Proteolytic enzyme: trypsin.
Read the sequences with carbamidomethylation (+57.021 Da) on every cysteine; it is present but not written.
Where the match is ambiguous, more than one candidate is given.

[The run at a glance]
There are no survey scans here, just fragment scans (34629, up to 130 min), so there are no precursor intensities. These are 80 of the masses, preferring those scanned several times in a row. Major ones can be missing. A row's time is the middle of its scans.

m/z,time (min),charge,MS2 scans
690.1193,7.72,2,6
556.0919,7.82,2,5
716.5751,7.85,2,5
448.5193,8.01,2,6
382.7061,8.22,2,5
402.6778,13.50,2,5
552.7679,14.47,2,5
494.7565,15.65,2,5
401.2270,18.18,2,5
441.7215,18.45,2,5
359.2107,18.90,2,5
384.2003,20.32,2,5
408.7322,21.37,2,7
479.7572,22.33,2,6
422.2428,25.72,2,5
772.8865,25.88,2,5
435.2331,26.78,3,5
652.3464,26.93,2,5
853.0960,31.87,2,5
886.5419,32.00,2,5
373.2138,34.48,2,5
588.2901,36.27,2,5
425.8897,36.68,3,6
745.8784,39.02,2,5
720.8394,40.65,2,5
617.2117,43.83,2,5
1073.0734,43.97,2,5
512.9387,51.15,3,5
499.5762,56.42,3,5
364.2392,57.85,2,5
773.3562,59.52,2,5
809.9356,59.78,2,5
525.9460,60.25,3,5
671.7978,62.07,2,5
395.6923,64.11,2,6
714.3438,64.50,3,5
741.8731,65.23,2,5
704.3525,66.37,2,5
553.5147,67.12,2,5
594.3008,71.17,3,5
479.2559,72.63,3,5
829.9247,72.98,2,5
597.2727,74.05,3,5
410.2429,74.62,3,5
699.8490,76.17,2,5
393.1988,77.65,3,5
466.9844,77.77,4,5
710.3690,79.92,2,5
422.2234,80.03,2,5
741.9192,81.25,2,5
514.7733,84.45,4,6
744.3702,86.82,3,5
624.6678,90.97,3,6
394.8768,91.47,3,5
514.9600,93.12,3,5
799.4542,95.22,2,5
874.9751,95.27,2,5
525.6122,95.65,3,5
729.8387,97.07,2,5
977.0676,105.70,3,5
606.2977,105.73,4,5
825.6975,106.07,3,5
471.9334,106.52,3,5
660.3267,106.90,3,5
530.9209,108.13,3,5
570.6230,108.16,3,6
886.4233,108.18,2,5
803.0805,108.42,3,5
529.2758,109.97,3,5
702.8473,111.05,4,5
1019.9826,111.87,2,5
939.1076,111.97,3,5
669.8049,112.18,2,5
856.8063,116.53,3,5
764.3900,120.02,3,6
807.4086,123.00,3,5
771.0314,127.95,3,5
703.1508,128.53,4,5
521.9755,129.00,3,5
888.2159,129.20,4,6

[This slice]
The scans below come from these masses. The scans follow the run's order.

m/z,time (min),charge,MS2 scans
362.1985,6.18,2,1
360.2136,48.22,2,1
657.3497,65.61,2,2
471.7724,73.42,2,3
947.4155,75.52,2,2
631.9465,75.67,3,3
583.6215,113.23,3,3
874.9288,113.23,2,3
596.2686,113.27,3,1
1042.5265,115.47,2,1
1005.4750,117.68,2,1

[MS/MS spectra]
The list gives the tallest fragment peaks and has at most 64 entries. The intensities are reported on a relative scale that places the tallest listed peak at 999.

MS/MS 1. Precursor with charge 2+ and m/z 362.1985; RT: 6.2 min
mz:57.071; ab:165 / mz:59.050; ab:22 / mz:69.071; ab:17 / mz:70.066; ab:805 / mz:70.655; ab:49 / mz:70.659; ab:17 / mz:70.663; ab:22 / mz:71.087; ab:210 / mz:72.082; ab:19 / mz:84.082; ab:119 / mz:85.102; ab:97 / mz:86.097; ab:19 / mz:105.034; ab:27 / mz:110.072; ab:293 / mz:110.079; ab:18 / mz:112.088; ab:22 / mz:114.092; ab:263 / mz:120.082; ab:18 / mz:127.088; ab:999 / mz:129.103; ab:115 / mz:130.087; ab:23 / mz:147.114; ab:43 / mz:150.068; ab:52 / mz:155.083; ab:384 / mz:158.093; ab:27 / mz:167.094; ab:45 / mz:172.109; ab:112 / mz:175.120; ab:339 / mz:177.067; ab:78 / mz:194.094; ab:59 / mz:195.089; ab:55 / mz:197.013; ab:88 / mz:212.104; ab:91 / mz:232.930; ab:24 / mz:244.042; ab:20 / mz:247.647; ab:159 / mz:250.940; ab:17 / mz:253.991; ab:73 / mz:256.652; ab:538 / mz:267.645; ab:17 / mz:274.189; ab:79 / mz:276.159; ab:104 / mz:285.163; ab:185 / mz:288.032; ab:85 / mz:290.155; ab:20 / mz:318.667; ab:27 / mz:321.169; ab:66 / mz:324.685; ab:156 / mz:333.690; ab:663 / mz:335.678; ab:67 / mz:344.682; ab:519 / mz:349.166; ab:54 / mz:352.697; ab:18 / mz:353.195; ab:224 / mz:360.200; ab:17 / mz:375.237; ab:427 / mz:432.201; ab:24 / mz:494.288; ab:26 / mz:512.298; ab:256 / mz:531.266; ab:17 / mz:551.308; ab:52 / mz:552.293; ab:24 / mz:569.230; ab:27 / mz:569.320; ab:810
Ranking:
1. GPGHTVR, probability 99%
Peak labels:
imm. P	70.066
imm. V	72.082
imm. H	110.072
imm. R-NH3	112.088
a2	127.088
b2	155.083
y1-NH3	158.093
int GH-CO	167.094
y1	175.120
b3-H2O	194.094
int GH	195.089
b3	212.104
y4-H2O++	247.647
y4++	256.652
y2	274.189
y5-H2O++	276.159
y5++	285.163
a4	321.169
y6-H2O++	324.685
y6++	333.690
b4	349.166
p-H2O++	353.195
y3	375.237
b5-H2O	432.201
y4-H2O	494.288
y4	512.298
b6-H2O	531.266
y5-H2O	551.308
y5-NH3	552.293
y5	569.320

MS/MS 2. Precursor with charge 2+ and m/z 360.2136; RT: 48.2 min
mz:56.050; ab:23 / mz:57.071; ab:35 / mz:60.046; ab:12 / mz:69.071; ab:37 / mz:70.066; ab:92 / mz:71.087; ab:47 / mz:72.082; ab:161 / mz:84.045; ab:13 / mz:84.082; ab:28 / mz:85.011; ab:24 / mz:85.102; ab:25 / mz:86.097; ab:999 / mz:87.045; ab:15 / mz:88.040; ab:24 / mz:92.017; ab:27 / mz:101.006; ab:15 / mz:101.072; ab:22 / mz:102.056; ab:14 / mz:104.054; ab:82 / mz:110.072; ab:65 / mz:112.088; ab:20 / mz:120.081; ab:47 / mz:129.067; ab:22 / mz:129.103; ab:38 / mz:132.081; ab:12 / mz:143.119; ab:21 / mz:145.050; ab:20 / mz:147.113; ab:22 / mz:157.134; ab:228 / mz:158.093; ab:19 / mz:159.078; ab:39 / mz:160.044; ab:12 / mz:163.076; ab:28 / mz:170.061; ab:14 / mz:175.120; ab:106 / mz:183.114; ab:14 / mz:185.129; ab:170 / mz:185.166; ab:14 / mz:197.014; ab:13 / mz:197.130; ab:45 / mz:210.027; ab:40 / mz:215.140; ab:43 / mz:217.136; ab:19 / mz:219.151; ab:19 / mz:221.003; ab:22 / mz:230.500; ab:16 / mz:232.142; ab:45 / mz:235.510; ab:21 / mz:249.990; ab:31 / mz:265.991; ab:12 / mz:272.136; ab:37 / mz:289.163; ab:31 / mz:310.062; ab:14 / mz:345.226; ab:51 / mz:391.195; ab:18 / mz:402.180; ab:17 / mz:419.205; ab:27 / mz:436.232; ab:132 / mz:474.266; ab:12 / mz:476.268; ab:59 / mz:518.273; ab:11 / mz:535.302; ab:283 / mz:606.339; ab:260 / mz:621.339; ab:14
Ranking:
1. IAVGGFR, probability 30%
2. LAVGGFR, probability 30%
The I/L forms fit the peaks equally well.
Peak labels, taking the likeliest candidate:
imm. V	72.082
imm. L/I	86.097
imm. R-NH3	112.088
imm. F	120.081
a2	157.134
y1-NH3	158.093
y1	175.120
b2	185.129
y4-NH3	419.205
y4	436.232
y5-NH3	518.273
y5	535.302
y6	606.339

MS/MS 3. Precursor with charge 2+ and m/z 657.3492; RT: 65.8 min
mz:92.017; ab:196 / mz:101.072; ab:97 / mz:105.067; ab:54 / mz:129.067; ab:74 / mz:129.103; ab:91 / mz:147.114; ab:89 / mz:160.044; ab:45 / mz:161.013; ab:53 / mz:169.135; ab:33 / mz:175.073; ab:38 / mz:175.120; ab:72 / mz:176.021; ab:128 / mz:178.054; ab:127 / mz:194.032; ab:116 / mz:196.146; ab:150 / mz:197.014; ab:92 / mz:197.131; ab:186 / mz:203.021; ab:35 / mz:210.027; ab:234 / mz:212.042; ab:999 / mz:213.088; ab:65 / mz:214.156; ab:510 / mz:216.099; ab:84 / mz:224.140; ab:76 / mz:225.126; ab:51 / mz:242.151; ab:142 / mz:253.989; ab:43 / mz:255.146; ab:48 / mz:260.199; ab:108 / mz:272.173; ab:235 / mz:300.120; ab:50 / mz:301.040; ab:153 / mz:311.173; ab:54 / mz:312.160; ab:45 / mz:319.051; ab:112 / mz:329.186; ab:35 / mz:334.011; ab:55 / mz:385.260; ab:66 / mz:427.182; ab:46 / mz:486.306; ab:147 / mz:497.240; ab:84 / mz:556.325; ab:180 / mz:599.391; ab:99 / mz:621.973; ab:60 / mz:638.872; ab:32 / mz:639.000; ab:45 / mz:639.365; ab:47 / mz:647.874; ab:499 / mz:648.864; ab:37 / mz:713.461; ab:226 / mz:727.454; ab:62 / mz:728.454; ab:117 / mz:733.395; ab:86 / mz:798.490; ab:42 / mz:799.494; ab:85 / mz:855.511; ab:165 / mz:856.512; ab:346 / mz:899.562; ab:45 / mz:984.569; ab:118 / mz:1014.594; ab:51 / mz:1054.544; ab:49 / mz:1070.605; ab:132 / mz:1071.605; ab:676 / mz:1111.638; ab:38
Ranking:
1. DSPDSVPLKDLK, probability 90%
Peak labels:
y1-H2O	129.103
y1	147.114
a2	175.073
y2	260.199
b3	300.120
y10++	556.325
y6	713.461
y8	899.562
y9	1014.594
y10	1111.638
Probably mixed in: QISQGAQITLPR/2 at m/z 656.37, with y1 175.120, b2 242.151, y2 272.173, b3 329.186, y3 385.260, y4 486.306, y5 599.391, y6 727.454, y7 798.490, y8 855.511, y10 1070.605

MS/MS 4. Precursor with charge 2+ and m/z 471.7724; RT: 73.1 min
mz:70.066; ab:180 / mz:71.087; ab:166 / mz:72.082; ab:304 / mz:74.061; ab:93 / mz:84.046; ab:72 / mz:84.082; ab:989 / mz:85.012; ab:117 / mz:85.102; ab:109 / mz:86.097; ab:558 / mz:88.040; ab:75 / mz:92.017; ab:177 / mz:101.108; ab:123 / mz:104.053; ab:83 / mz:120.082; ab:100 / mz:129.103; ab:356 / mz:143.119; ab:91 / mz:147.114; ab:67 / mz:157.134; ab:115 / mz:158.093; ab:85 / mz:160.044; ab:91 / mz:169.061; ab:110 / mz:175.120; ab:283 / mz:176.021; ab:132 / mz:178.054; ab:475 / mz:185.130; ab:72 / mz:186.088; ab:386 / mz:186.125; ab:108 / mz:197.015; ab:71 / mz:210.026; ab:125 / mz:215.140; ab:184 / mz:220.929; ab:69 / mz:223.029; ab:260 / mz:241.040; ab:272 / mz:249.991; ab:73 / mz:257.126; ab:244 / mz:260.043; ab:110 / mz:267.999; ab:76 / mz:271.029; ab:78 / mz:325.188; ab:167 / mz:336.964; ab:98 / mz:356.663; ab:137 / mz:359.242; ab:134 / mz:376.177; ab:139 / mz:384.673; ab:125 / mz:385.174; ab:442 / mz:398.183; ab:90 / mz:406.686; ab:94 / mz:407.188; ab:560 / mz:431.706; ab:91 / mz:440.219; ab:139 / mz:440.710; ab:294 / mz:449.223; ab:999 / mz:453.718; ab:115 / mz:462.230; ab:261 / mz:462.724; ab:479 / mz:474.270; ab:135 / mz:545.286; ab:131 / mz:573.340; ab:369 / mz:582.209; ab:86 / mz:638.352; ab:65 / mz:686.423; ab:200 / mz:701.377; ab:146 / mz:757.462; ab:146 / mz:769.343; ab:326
Ranking:
1. ANALVDALR, probability 99%
Peak labels:
imm. V	72.082
imm. L/I	86.097
imm. D	88.040
a2	158.093
b2-NH3	169.061
y1	175.120
b2	186.088
b3	257.126
y3	359.242
y4	474.270
y5	573.340
y6	686.423
y7	757.462

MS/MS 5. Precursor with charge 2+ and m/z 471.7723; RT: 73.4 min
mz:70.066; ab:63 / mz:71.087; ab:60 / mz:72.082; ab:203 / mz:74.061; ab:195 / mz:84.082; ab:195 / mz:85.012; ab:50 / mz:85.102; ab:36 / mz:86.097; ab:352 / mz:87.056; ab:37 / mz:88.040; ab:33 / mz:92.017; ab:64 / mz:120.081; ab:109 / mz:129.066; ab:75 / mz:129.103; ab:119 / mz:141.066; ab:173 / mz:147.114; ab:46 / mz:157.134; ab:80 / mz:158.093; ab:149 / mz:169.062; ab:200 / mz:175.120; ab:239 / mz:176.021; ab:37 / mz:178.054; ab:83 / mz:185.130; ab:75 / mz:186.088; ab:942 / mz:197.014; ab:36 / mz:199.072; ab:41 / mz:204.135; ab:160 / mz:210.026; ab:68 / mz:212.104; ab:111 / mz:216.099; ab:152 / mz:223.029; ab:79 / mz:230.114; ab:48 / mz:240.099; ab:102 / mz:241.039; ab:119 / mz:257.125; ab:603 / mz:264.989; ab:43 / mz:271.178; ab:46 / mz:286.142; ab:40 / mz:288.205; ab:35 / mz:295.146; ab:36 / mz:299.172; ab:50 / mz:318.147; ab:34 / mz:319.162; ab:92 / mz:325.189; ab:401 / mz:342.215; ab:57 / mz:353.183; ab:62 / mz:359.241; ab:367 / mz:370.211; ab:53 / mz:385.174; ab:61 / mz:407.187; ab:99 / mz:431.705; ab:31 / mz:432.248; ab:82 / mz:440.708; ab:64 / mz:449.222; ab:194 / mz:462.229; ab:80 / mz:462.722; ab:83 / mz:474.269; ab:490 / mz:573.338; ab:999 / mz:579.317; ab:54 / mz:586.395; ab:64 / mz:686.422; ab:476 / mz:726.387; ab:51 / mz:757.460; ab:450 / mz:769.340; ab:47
The same precursor as scan 4 and at about the same time. Recurring here: scan 4's b2, b3, y1, y3, y4, y5, y6 and y7.
Ranking:
1. ANALVDALR, probability 99%
Peak labels:
imm. V	72.082
imm. L/I	86.097
imm. N	87.056
imm. D	88.040
int AL-CO	157.134
a2	158.093
b2-NH3	169.062
y1	175.120
int AL	185.130
b2	186.088
b3-NH3	240.099
b3	257.125
y2-NH3	271.178
int VDA	286.142
y2	288.205
int NAL	299.172
y3-NH3	342.215
b4-NH3	353.183
y3	359.241
b4	370.211
y4	474.269
y5	573.338
y6	686.422
y7	757.460

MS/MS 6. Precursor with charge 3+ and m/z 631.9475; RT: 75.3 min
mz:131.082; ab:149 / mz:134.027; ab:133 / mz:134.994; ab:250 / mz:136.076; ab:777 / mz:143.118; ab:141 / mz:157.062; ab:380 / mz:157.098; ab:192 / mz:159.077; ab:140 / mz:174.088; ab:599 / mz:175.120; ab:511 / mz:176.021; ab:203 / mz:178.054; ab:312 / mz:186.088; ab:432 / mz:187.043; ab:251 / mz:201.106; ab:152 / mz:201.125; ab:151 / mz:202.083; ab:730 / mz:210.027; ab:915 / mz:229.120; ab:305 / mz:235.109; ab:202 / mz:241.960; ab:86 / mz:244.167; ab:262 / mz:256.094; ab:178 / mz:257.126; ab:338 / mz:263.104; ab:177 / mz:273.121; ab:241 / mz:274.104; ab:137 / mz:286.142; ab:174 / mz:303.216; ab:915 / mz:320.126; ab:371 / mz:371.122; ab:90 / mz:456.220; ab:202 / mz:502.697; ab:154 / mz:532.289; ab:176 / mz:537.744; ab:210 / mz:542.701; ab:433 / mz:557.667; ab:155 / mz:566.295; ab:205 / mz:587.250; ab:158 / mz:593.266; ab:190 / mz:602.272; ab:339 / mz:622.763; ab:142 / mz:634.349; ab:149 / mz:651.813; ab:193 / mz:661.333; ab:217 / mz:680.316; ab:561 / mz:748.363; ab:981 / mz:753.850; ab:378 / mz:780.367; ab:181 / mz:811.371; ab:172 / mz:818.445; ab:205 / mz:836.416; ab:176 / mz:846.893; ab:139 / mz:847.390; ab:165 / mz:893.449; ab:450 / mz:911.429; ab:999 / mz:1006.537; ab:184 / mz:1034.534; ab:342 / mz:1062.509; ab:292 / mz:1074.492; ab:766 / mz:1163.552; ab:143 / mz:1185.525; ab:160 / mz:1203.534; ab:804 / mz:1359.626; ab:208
Ranking:
1. NSADFGVEYYSENDKR, probability 99%
Peak labels:
int SA-CO	131.082
imm. Y	136.076
int GV	157.098
int SA	159.077
a2	174.088
y1	175.120
int VE-CO	201.125
b2	202.083
int VE	229.120
int DF-CO	235.109
b3-NH3	256.094
int DF	263.104
b3	273.121
int SAD	274.104
int GVE	286.142
y2	303.216
int DFG	320.126
b4-NH3	371.122
y7++	456.220
y4	532.289
y9-H2O++	593.266
y9++	602.272
y5	661.333
y11++	680.316
y6	748.363
y12++	753.850
y13++	811.371
y7	911.429
y8	1074.492
y9-H2O	1185.525
y9	1203.534
y11	1359.626

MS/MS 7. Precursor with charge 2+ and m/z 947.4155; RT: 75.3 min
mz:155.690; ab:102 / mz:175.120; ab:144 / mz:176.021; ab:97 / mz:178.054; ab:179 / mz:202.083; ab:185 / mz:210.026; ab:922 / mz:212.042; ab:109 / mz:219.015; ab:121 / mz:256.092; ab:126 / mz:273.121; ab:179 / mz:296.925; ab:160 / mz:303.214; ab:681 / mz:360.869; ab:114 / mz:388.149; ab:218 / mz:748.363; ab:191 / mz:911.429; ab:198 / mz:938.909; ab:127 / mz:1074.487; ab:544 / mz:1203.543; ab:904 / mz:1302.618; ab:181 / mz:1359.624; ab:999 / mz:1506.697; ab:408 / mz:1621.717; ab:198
Same neutral mass as scan 6, at another charge and at about the same time. Recurring here: that scan's b3, y1, y2, y6, y7, y8, y9 and y11.
Ranking:
1. NSADFGVEYYSENDKR, probability 99%
Peak labels:
y1	175.120
b2	202.083
b3-NH3	256.092
b3	273.121
y2	303.214
b4	388.149
y6	748.363
y7	911.429
p-NH3++	938.909
y8	1074.487
y9	1203.543
y10	1302.618
y11	1359.624
y12	1506.697
y13	1621.717

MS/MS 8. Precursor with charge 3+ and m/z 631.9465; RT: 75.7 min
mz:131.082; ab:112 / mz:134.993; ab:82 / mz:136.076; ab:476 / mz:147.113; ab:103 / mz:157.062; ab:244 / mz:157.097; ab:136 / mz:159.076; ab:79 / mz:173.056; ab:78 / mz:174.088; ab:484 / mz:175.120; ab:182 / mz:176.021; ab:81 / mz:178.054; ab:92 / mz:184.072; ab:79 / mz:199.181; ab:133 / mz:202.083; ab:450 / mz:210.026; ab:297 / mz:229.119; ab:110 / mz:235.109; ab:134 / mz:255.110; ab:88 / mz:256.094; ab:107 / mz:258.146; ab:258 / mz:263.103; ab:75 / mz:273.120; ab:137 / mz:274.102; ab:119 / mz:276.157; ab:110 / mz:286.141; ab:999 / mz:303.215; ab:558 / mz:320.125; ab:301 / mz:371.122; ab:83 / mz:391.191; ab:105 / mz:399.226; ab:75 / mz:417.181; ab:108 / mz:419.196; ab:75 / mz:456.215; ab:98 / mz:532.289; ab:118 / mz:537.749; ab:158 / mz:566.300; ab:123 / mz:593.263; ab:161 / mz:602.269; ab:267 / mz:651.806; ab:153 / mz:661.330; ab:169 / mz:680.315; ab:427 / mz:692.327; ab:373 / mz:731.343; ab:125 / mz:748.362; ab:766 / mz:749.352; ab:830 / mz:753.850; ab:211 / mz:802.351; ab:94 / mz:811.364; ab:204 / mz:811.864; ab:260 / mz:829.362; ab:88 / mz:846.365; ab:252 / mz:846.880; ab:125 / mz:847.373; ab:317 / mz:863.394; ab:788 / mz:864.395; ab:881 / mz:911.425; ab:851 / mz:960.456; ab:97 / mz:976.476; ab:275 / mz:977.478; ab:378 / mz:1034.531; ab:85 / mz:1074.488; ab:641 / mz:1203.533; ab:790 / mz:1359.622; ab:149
The same neutral mass as scan 7, at another charge and at about the same time. Recurring here: scan 7's b3, y1, y2, y6, y7, y8, y9 and y11.
Ranking:
1. NSADFGVEYYSENDKR, probability 99%
Peak labels:
int SA-CO	131.082
imm. Y	136.076
int GV	157.097
int SA	159.076
a2	174.088
y1	175.120
b2-H2O	184.072
b2	202.083
int VE	229.119
int DF-CO	235.109
b3-H2O	255.110
b3-NH3	256.094
int DF	263.103
b3	273.120
int SAD	274.102
int GVE	286.141
y2	303.215
int DFG	320.125
b4-NH3	371.122
int DFGV	419.196
y7++	456.215
y4	532.289
y8++	537.749
y9-H2O++	593.263
y9++	602.269
y10++	651.806
y5	661.330
y11++	680.315
y6	748.362
y12++	753.850
y13++	811.364
y13++ iso1	811.864
y14++	846.880
y7	911.425
y8	1074.488
y9	1203.533
y11	1359.622

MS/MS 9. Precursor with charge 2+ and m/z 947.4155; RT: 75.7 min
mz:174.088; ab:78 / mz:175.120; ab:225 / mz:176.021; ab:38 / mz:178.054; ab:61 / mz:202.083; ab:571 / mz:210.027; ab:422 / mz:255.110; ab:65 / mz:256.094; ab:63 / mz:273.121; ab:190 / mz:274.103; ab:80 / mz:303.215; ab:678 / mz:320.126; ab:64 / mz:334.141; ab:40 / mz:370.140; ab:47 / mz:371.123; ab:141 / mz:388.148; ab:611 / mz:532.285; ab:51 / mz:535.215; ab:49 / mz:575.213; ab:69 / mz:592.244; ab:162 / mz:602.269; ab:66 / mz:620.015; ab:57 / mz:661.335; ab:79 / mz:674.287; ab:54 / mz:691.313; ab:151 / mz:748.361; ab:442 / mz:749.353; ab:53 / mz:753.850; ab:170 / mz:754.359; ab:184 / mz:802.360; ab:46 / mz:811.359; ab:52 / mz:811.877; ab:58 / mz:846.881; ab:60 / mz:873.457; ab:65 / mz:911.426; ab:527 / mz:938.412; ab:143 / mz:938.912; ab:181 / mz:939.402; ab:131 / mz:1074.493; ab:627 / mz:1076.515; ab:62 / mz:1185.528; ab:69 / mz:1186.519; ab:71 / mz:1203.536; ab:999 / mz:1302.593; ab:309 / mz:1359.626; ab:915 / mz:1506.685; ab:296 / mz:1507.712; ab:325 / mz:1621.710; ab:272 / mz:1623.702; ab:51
Same precursor as scan 7 and at about the same time. Shared peaks include scan 7's y6, y7, y8, y9, y10, y11, y12 and y13.
Ranking:
1. NSADFGVEYYSENDKR, probability 99%
Peak labels:
a2	174.088
y1	175.120
b2	202.083
b3-H2O	255.110
b3-NH3	256.094
b3	273.121
int SAD	274.103
y2	303.215
int DFG	320.126
int ADF	334.141
b4-H2O	370.140
b4-NH3	371.123
b4	388.148
y4	532.285
b5	535.215
b6-NH3	575.213
b6	592.244
y9++	602.269
y5	661.335
b7-NH3	674.287
b7	691.313
y6	748.361
y12++	753.850
y13-H2O++	802.360
y13++	811.359
y14++	846.881
y7	911.426
p-H2O++	938.412
p-NH3++	938.912
y8	1074.493
y9-H2O	1185.528
y9-NH3	1186.519
y9	1203.536
y10	1302.593
y11	1359.626
y12	1506.685
y13	1621.710

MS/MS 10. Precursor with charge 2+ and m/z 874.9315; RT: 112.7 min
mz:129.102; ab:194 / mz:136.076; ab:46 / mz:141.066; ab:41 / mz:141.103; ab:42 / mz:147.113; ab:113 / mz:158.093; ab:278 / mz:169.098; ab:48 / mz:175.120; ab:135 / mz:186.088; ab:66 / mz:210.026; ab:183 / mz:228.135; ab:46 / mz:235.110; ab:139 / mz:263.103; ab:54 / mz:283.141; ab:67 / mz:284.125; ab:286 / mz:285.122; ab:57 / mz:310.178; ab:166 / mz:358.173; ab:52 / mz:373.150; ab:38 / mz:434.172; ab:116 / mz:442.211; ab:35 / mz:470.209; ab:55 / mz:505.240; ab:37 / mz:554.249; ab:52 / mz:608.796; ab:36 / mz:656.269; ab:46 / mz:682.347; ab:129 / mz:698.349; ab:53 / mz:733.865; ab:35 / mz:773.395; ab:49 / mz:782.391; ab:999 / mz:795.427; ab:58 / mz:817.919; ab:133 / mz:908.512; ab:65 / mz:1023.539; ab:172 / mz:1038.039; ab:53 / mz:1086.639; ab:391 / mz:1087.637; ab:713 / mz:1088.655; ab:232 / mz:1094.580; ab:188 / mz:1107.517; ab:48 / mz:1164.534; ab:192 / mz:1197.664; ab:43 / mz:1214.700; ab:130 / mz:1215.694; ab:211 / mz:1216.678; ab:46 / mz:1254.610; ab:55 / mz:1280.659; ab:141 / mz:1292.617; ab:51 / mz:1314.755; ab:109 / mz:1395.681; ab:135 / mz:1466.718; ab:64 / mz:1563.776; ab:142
Ranking:
1. NAPADWADLLKDEYK, probability 99%
Peak labels:
y1-H2O	129.102
imm. Y	136.076
int AP-CO	141.103
y1	147.113
a2	158.093
int AP	169.098
b2	186.088
b3	283.141
int PAD	284.125
y2	310.178
int ADW	373.150
y4	554.249
int PADWAD	656.269
y5	682.347
y11++	698.349
y12++	733.865
y13-H2O++	773.395
y13++	782.391
y6	795.427
y14++	817.919
y7	908.512
y8	1023.539
y9	1094.580
y10	1280.659
b12-H2O	1292.617
y11	1395.681
y12	1466.718
y13	1563.776

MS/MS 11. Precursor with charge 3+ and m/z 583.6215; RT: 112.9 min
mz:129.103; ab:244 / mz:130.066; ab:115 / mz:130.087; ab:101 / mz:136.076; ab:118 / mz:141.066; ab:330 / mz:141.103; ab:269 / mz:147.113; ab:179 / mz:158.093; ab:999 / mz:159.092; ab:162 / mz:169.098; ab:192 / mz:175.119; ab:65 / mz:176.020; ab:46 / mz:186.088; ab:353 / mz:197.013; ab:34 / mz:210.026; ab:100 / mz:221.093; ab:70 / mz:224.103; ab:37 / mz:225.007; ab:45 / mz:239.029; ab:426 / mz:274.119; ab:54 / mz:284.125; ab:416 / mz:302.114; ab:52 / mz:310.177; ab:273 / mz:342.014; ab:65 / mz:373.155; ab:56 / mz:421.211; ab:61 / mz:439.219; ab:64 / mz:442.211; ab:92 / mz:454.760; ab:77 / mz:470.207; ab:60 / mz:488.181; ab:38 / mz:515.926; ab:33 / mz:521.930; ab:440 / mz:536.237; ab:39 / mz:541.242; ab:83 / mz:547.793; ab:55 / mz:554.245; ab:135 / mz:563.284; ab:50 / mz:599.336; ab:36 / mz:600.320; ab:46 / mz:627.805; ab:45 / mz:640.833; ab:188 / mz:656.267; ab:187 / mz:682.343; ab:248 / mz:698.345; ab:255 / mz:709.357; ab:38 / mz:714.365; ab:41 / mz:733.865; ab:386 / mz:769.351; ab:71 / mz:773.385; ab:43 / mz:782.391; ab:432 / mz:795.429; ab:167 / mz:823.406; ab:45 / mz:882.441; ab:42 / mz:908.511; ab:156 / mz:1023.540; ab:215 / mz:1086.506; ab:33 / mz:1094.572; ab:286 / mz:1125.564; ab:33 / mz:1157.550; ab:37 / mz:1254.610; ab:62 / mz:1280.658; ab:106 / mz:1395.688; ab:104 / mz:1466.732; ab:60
The same neutral mass as scan 10, in a different charge state and at about the same time. Shared peaks include scan 10's y8, y9, y10, y11, y11++, y12, y12++ and y13++.
Ranking:
1. NAPADWADLLKDEYK, probability 99%
Peak labels:
y1-H2O	129.103
y1-NH3	130.087
imm. Y	136.076
int AP-CO	141.103
y1	147.113
a2	158.093
imm. W	159.092
int AP	169.098
b2	186.088
int DW-CO	274.119
int PAD	284.125
int DW	302.114
y2	310.177
int ADW	373.155
y3-H2O	421.211
y3	439.219
y7++	454.760
int PADW	470.207
int DWAD	488.181
y13+++	521.930
y4-H2O	536.237
int PADWA	541.242
y9++	547.793
y4	554.245
y10++	640.833
int PADWAD	656.267
y5	682.343
y11++	698.345
y12++	733.865
y13-H2O++	773.385
y13++	782.391
y6	795.429
y7	908.511
y8	1023.540
y9	1094.572
y10	1280.658
y11	1395.688
y12	1466.732

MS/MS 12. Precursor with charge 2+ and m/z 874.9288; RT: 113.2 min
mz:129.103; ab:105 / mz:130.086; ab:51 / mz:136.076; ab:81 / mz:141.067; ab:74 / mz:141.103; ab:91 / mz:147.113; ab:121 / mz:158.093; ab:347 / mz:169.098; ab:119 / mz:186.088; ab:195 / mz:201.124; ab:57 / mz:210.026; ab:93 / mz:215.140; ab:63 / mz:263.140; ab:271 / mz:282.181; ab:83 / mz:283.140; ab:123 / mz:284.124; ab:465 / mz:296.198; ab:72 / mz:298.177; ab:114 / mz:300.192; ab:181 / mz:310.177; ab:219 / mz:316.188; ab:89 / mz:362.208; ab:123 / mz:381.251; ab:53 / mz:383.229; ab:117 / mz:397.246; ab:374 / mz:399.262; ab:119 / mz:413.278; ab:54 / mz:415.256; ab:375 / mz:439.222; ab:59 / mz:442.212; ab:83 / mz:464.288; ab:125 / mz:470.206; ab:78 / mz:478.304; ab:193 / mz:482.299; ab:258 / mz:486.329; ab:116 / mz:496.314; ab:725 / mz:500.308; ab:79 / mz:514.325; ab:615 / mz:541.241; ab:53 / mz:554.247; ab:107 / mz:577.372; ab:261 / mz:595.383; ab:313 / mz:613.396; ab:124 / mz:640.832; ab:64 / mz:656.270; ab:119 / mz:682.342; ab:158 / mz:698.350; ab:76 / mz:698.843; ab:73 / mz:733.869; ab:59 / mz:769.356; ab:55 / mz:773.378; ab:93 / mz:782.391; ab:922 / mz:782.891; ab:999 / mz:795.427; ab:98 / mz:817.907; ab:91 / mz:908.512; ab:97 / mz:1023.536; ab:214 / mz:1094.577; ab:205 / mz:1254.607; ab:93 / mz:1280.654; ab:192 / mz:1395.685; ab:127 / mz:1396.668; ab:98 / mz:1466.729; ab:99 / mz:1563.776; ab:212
The same neutral mass as scan 11, at another charge and at about the same time. The peaks in common include that scan's y9, y10, y10++, y11, y11++, y12, y12++ and y13++.
Ranking:
1. NAPADWADLLKDEYK, probability 99%
Peak labels:
y1-H2O	129.103
y1-NH3	130.086
imm. Y	136.076
y1	147.113
a2	158.093
b2	186.088
b3	283.140
int PAD	284.124
y2	310.177
y3	439.222
int PADW	470.206
int PADWA	541.241
y4	554.247
y10++	640.832
int PADWAD	656.270
y5	682.342
y11++	698.350
y12++	733.869
y13-H2O++	773.378
y13++	782.391
y13++ iso1	782.891
y6	795.427
y14++	817.907
y7	908.512
y8	1023.536
y9	1094.577
y10	1280.654
y11	1395.685
y12	1466.729
y13	1563.776

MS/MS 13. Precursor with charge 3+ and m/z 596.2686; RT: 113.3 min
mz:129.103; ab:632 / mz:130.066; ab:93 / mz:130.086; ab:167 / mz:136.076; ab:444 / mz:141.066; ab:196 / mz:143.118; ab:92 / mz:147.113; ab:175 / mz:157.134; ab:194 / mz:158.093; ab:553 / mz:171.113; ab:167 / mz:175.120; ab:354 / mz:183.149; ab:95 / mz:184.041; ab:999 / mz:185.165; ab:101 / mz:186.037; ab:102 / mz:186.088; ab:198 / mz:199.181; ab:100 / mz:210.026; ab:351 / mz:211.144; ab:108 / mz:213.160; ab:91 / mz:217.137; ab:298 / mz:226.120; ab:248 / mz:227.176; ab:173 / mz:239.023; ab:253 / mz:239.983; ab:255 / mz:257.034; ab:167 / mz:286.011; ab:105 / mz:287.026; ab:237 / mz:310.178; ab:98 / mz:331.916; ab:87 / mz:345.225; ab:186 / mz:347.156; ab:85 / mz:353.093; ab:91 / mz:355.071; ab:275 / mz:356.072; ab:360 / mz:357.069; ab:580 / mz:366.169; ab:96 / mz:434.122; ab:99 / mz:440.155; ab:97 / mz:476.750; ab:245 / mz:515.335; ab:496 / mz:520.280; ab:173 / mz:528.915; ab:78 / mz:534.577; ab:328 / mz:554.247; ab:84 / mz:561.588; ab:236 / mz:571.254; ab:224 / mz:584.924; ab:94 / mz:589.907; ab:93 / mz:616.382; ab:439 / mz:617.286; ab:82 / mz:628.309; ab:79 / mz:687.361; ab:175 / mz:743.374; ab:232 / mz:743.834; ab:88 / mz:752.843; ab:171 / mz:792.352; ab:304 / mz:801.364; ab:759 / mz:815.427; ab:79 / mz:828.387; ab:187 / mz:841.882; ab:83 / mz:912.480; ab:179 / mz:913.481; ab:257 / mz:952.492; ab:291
Ranking:
1. NAPADWADLLKDEYK and a calcium ion in place of two protons (+37.947 Da), position not fixed by the fragments, probability 40%
Peak labels:
y1-H2O	129.103
y1-NH3	130.086
imm. Y	136.076
y1	147.113
a2	158.093
b2	186.088
y2	310.178
y13+++	534.577
y4	554.247
b11++	617.286
y12-H2O++	743.834
y12++	752.843
y13-H2O++	792.352
y13++	801.364

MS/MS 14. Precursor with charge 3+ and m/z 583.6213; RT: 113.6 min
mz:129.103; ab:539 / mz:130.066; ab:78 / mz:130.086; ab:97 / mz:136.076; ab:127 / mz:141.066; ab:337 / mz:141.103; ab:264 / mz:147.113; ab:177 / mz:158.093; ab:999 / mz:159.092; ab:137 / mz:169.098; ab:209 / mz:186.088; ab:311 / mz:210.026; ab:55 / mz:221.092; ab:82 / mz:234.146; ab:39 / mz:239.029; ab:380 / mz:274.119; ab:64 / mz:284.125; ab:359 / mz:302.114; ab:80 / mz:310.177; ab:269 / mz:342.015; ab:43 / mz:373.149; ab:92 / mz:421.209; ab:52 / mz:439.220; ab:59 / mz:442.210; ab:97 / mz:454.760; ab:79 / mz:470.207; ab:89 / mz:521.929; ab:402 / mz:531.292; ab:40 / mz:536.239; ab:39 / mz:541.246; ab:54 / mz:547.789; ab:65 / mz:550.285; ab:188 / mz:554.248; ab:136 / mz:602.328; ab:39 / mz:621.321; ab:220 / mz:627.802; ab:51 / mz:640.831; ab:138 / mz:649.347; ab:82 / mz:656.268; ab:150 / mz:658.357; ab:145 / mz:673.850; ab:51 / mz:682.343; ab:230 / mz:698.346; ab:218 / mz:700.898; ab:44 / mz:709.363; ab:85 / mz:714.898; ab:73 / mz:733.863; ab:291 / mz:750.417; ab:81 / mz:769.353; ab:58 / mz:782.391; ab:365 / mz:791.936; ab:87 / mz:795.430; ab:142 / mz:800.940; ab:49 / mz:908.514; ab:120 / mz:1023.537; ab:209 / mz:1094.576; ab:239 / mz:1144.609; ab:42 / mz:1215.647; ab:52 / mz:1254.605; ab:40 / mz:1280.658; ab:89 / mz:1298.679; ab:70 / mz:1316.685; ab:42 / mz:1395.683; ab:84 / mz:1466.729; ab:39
The same precursor as scan 11. Recurring here: scan 11's y10, y10++, y11, y11++, y12, y12++, y13++ and y13+++.
Ranking:
1. NAPADWADLLKDEYK, probability 99%
Peak labels:
y1-H2O	129.103
y1-NH3	130.086
imm. Y	136.076
int AP-CO	141.103
y1	147.113
a2	158.093
imm. W	159.092
int AP	169.098
b2	186.088
int DW-CO	274.119
int PAD	284.125
int DW	302.114
y2	310.177
int ADW	373.149
y3-H2O	421.209
y3	439.220
y7++	454.760
int PADW	470.207
y13+++	521.929
y4-H2O	536.239
int PADWA	541.246
y9++	547.789
y4	554.248
y10++	640.831
int PADWAD	656.268
y5	682.343
y11++	698.346
y12++	733.863
y13++	782.391
y6	795.430
y7	908.514
y8	1023.537
y9	1094.576
y10	1280.658
y11	1395.683
y12	1466.729

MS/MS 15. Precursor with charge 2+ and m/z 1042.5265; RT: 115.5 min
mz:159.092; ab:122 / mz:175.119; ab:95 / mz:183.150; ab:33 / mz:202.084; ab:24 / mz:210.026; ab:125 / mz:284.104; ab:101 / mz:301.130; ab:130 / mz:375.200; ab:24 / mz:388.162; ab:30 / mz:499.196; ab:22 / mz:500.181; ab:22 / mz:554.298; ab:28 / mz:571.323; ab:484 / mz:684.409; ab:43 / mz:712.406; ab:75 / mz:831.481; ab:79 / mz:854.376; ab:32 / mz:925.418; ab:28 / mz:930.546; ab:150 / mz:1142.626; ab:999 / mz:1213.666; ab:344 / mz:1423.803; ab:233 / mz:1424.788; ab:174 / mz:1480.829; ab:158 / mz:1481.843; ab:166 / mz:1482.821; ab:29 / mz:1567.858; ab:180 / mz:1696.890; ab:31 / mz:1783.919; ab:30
Ranking:
1. WNSESGPIAPDVFIPVAER, probability 99%
Peak labels:
imm. W	159.092
y1	175.119
int NS	202.084
b2-NH3	284.104
b2	301.130
y3	375.200
b3	388.162
b4-H2O	499.196
b4-NH3	500.181
y5-NH3	554.298
y5	571.323
y6	684.409
y13++	712.406
y7	831.481
b8-NH3	854.376
b9-NH3	925.418
y8	930.546
y10	1142.626
y11	1213.666
y13	1423.803
y14	1480.829
y14 iso1	1481.843
y15	1567.858
y16	1696.890
y17	1783.919

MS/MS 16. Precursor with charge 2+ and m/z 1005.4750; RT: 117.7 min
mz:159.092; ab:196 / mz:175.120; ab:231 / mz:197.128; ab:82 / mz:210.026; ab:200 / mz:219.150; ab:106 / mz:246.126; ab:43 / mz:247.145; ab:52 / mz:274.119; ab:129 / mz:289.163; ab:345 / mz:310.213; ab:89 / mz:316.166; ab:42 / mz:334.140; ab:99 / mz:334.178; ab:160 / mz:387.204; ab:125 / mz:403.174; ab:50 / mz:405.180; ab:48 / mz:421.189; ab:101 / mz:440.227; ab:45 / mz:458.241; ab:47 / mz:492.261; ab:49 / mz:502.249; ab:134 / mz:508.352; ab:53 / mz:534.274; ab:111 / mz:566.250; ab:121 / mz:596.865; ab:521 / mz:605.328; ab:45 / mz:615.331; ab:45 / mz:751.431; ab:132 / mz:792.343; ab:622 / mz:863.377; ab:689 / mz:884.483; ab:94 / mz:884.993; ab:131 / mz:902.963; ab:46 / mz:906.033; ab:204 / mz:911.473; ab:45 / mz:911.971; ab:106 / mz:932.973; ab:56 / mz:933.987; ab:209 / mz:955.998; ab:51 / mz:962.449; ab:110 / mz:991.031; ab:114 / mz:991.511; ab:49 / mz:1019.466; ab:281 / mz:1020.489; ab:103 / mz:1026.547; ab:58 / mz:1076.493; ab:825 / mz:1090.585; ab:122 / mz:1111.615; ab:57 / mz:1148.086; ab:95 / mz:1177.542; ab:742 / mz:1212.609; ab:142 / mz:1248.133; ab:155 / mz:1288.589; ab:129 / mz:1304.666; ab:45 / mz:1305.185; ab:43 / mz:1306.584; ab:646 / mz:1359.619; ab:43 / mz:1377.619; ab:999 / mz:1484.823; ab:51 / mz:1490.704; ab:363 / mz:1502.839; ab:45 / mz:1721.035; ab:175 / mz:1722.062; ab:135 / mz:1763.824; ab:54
Ranking:
1. VFSWLAETGGVAPEEMMR, probability 99%
Peak labels:
imm. W	159.092
y1	175.120
a2	219.150
int SW-CO	246.126
b2	247.145
int SW	274.119
b3-H2O	316.166
b3	334.178
int SWL	387.204
int FSW	421.189
int SWLA	458.241
b4-H2O	502.249
int FSWL	534.274
y4	566.250
b5-H2O	615.331
y6	792.343
y7	863.377
y8	962.449
y9	1019.466
y10	1076.493
y11	1177.542
y12	1306.584
y13-H2O	1359.619
y13	1377.619
y14	1490.704
y16	1763.824

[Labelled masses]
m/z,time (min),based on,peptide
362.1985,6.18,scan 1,GPGHTVR
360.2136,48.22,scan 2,IAVGGFR (only a guess)
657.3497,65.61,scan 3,DSPDSVPLKDLK
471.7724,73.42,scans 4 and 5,ANALVDALR
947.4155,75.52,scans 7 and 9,NSADFGVEYYSENDKR
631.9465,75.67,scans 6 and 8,NSADFGVEYYSENDKR
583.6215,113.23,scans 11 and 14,NAPADWADLLKDEYK
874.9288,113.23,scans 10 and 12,NAPADWADLLKDEYK
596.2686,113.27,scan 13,NAPADWADLLKDEYK with a calcium ion in place of two protons (+37.947 Da); the site is not settled (only a guess)
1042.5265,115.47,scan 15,WNSESGPIAPDVFIPVAER
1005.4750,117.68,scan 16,VFSWLAETGGVAPEEMMR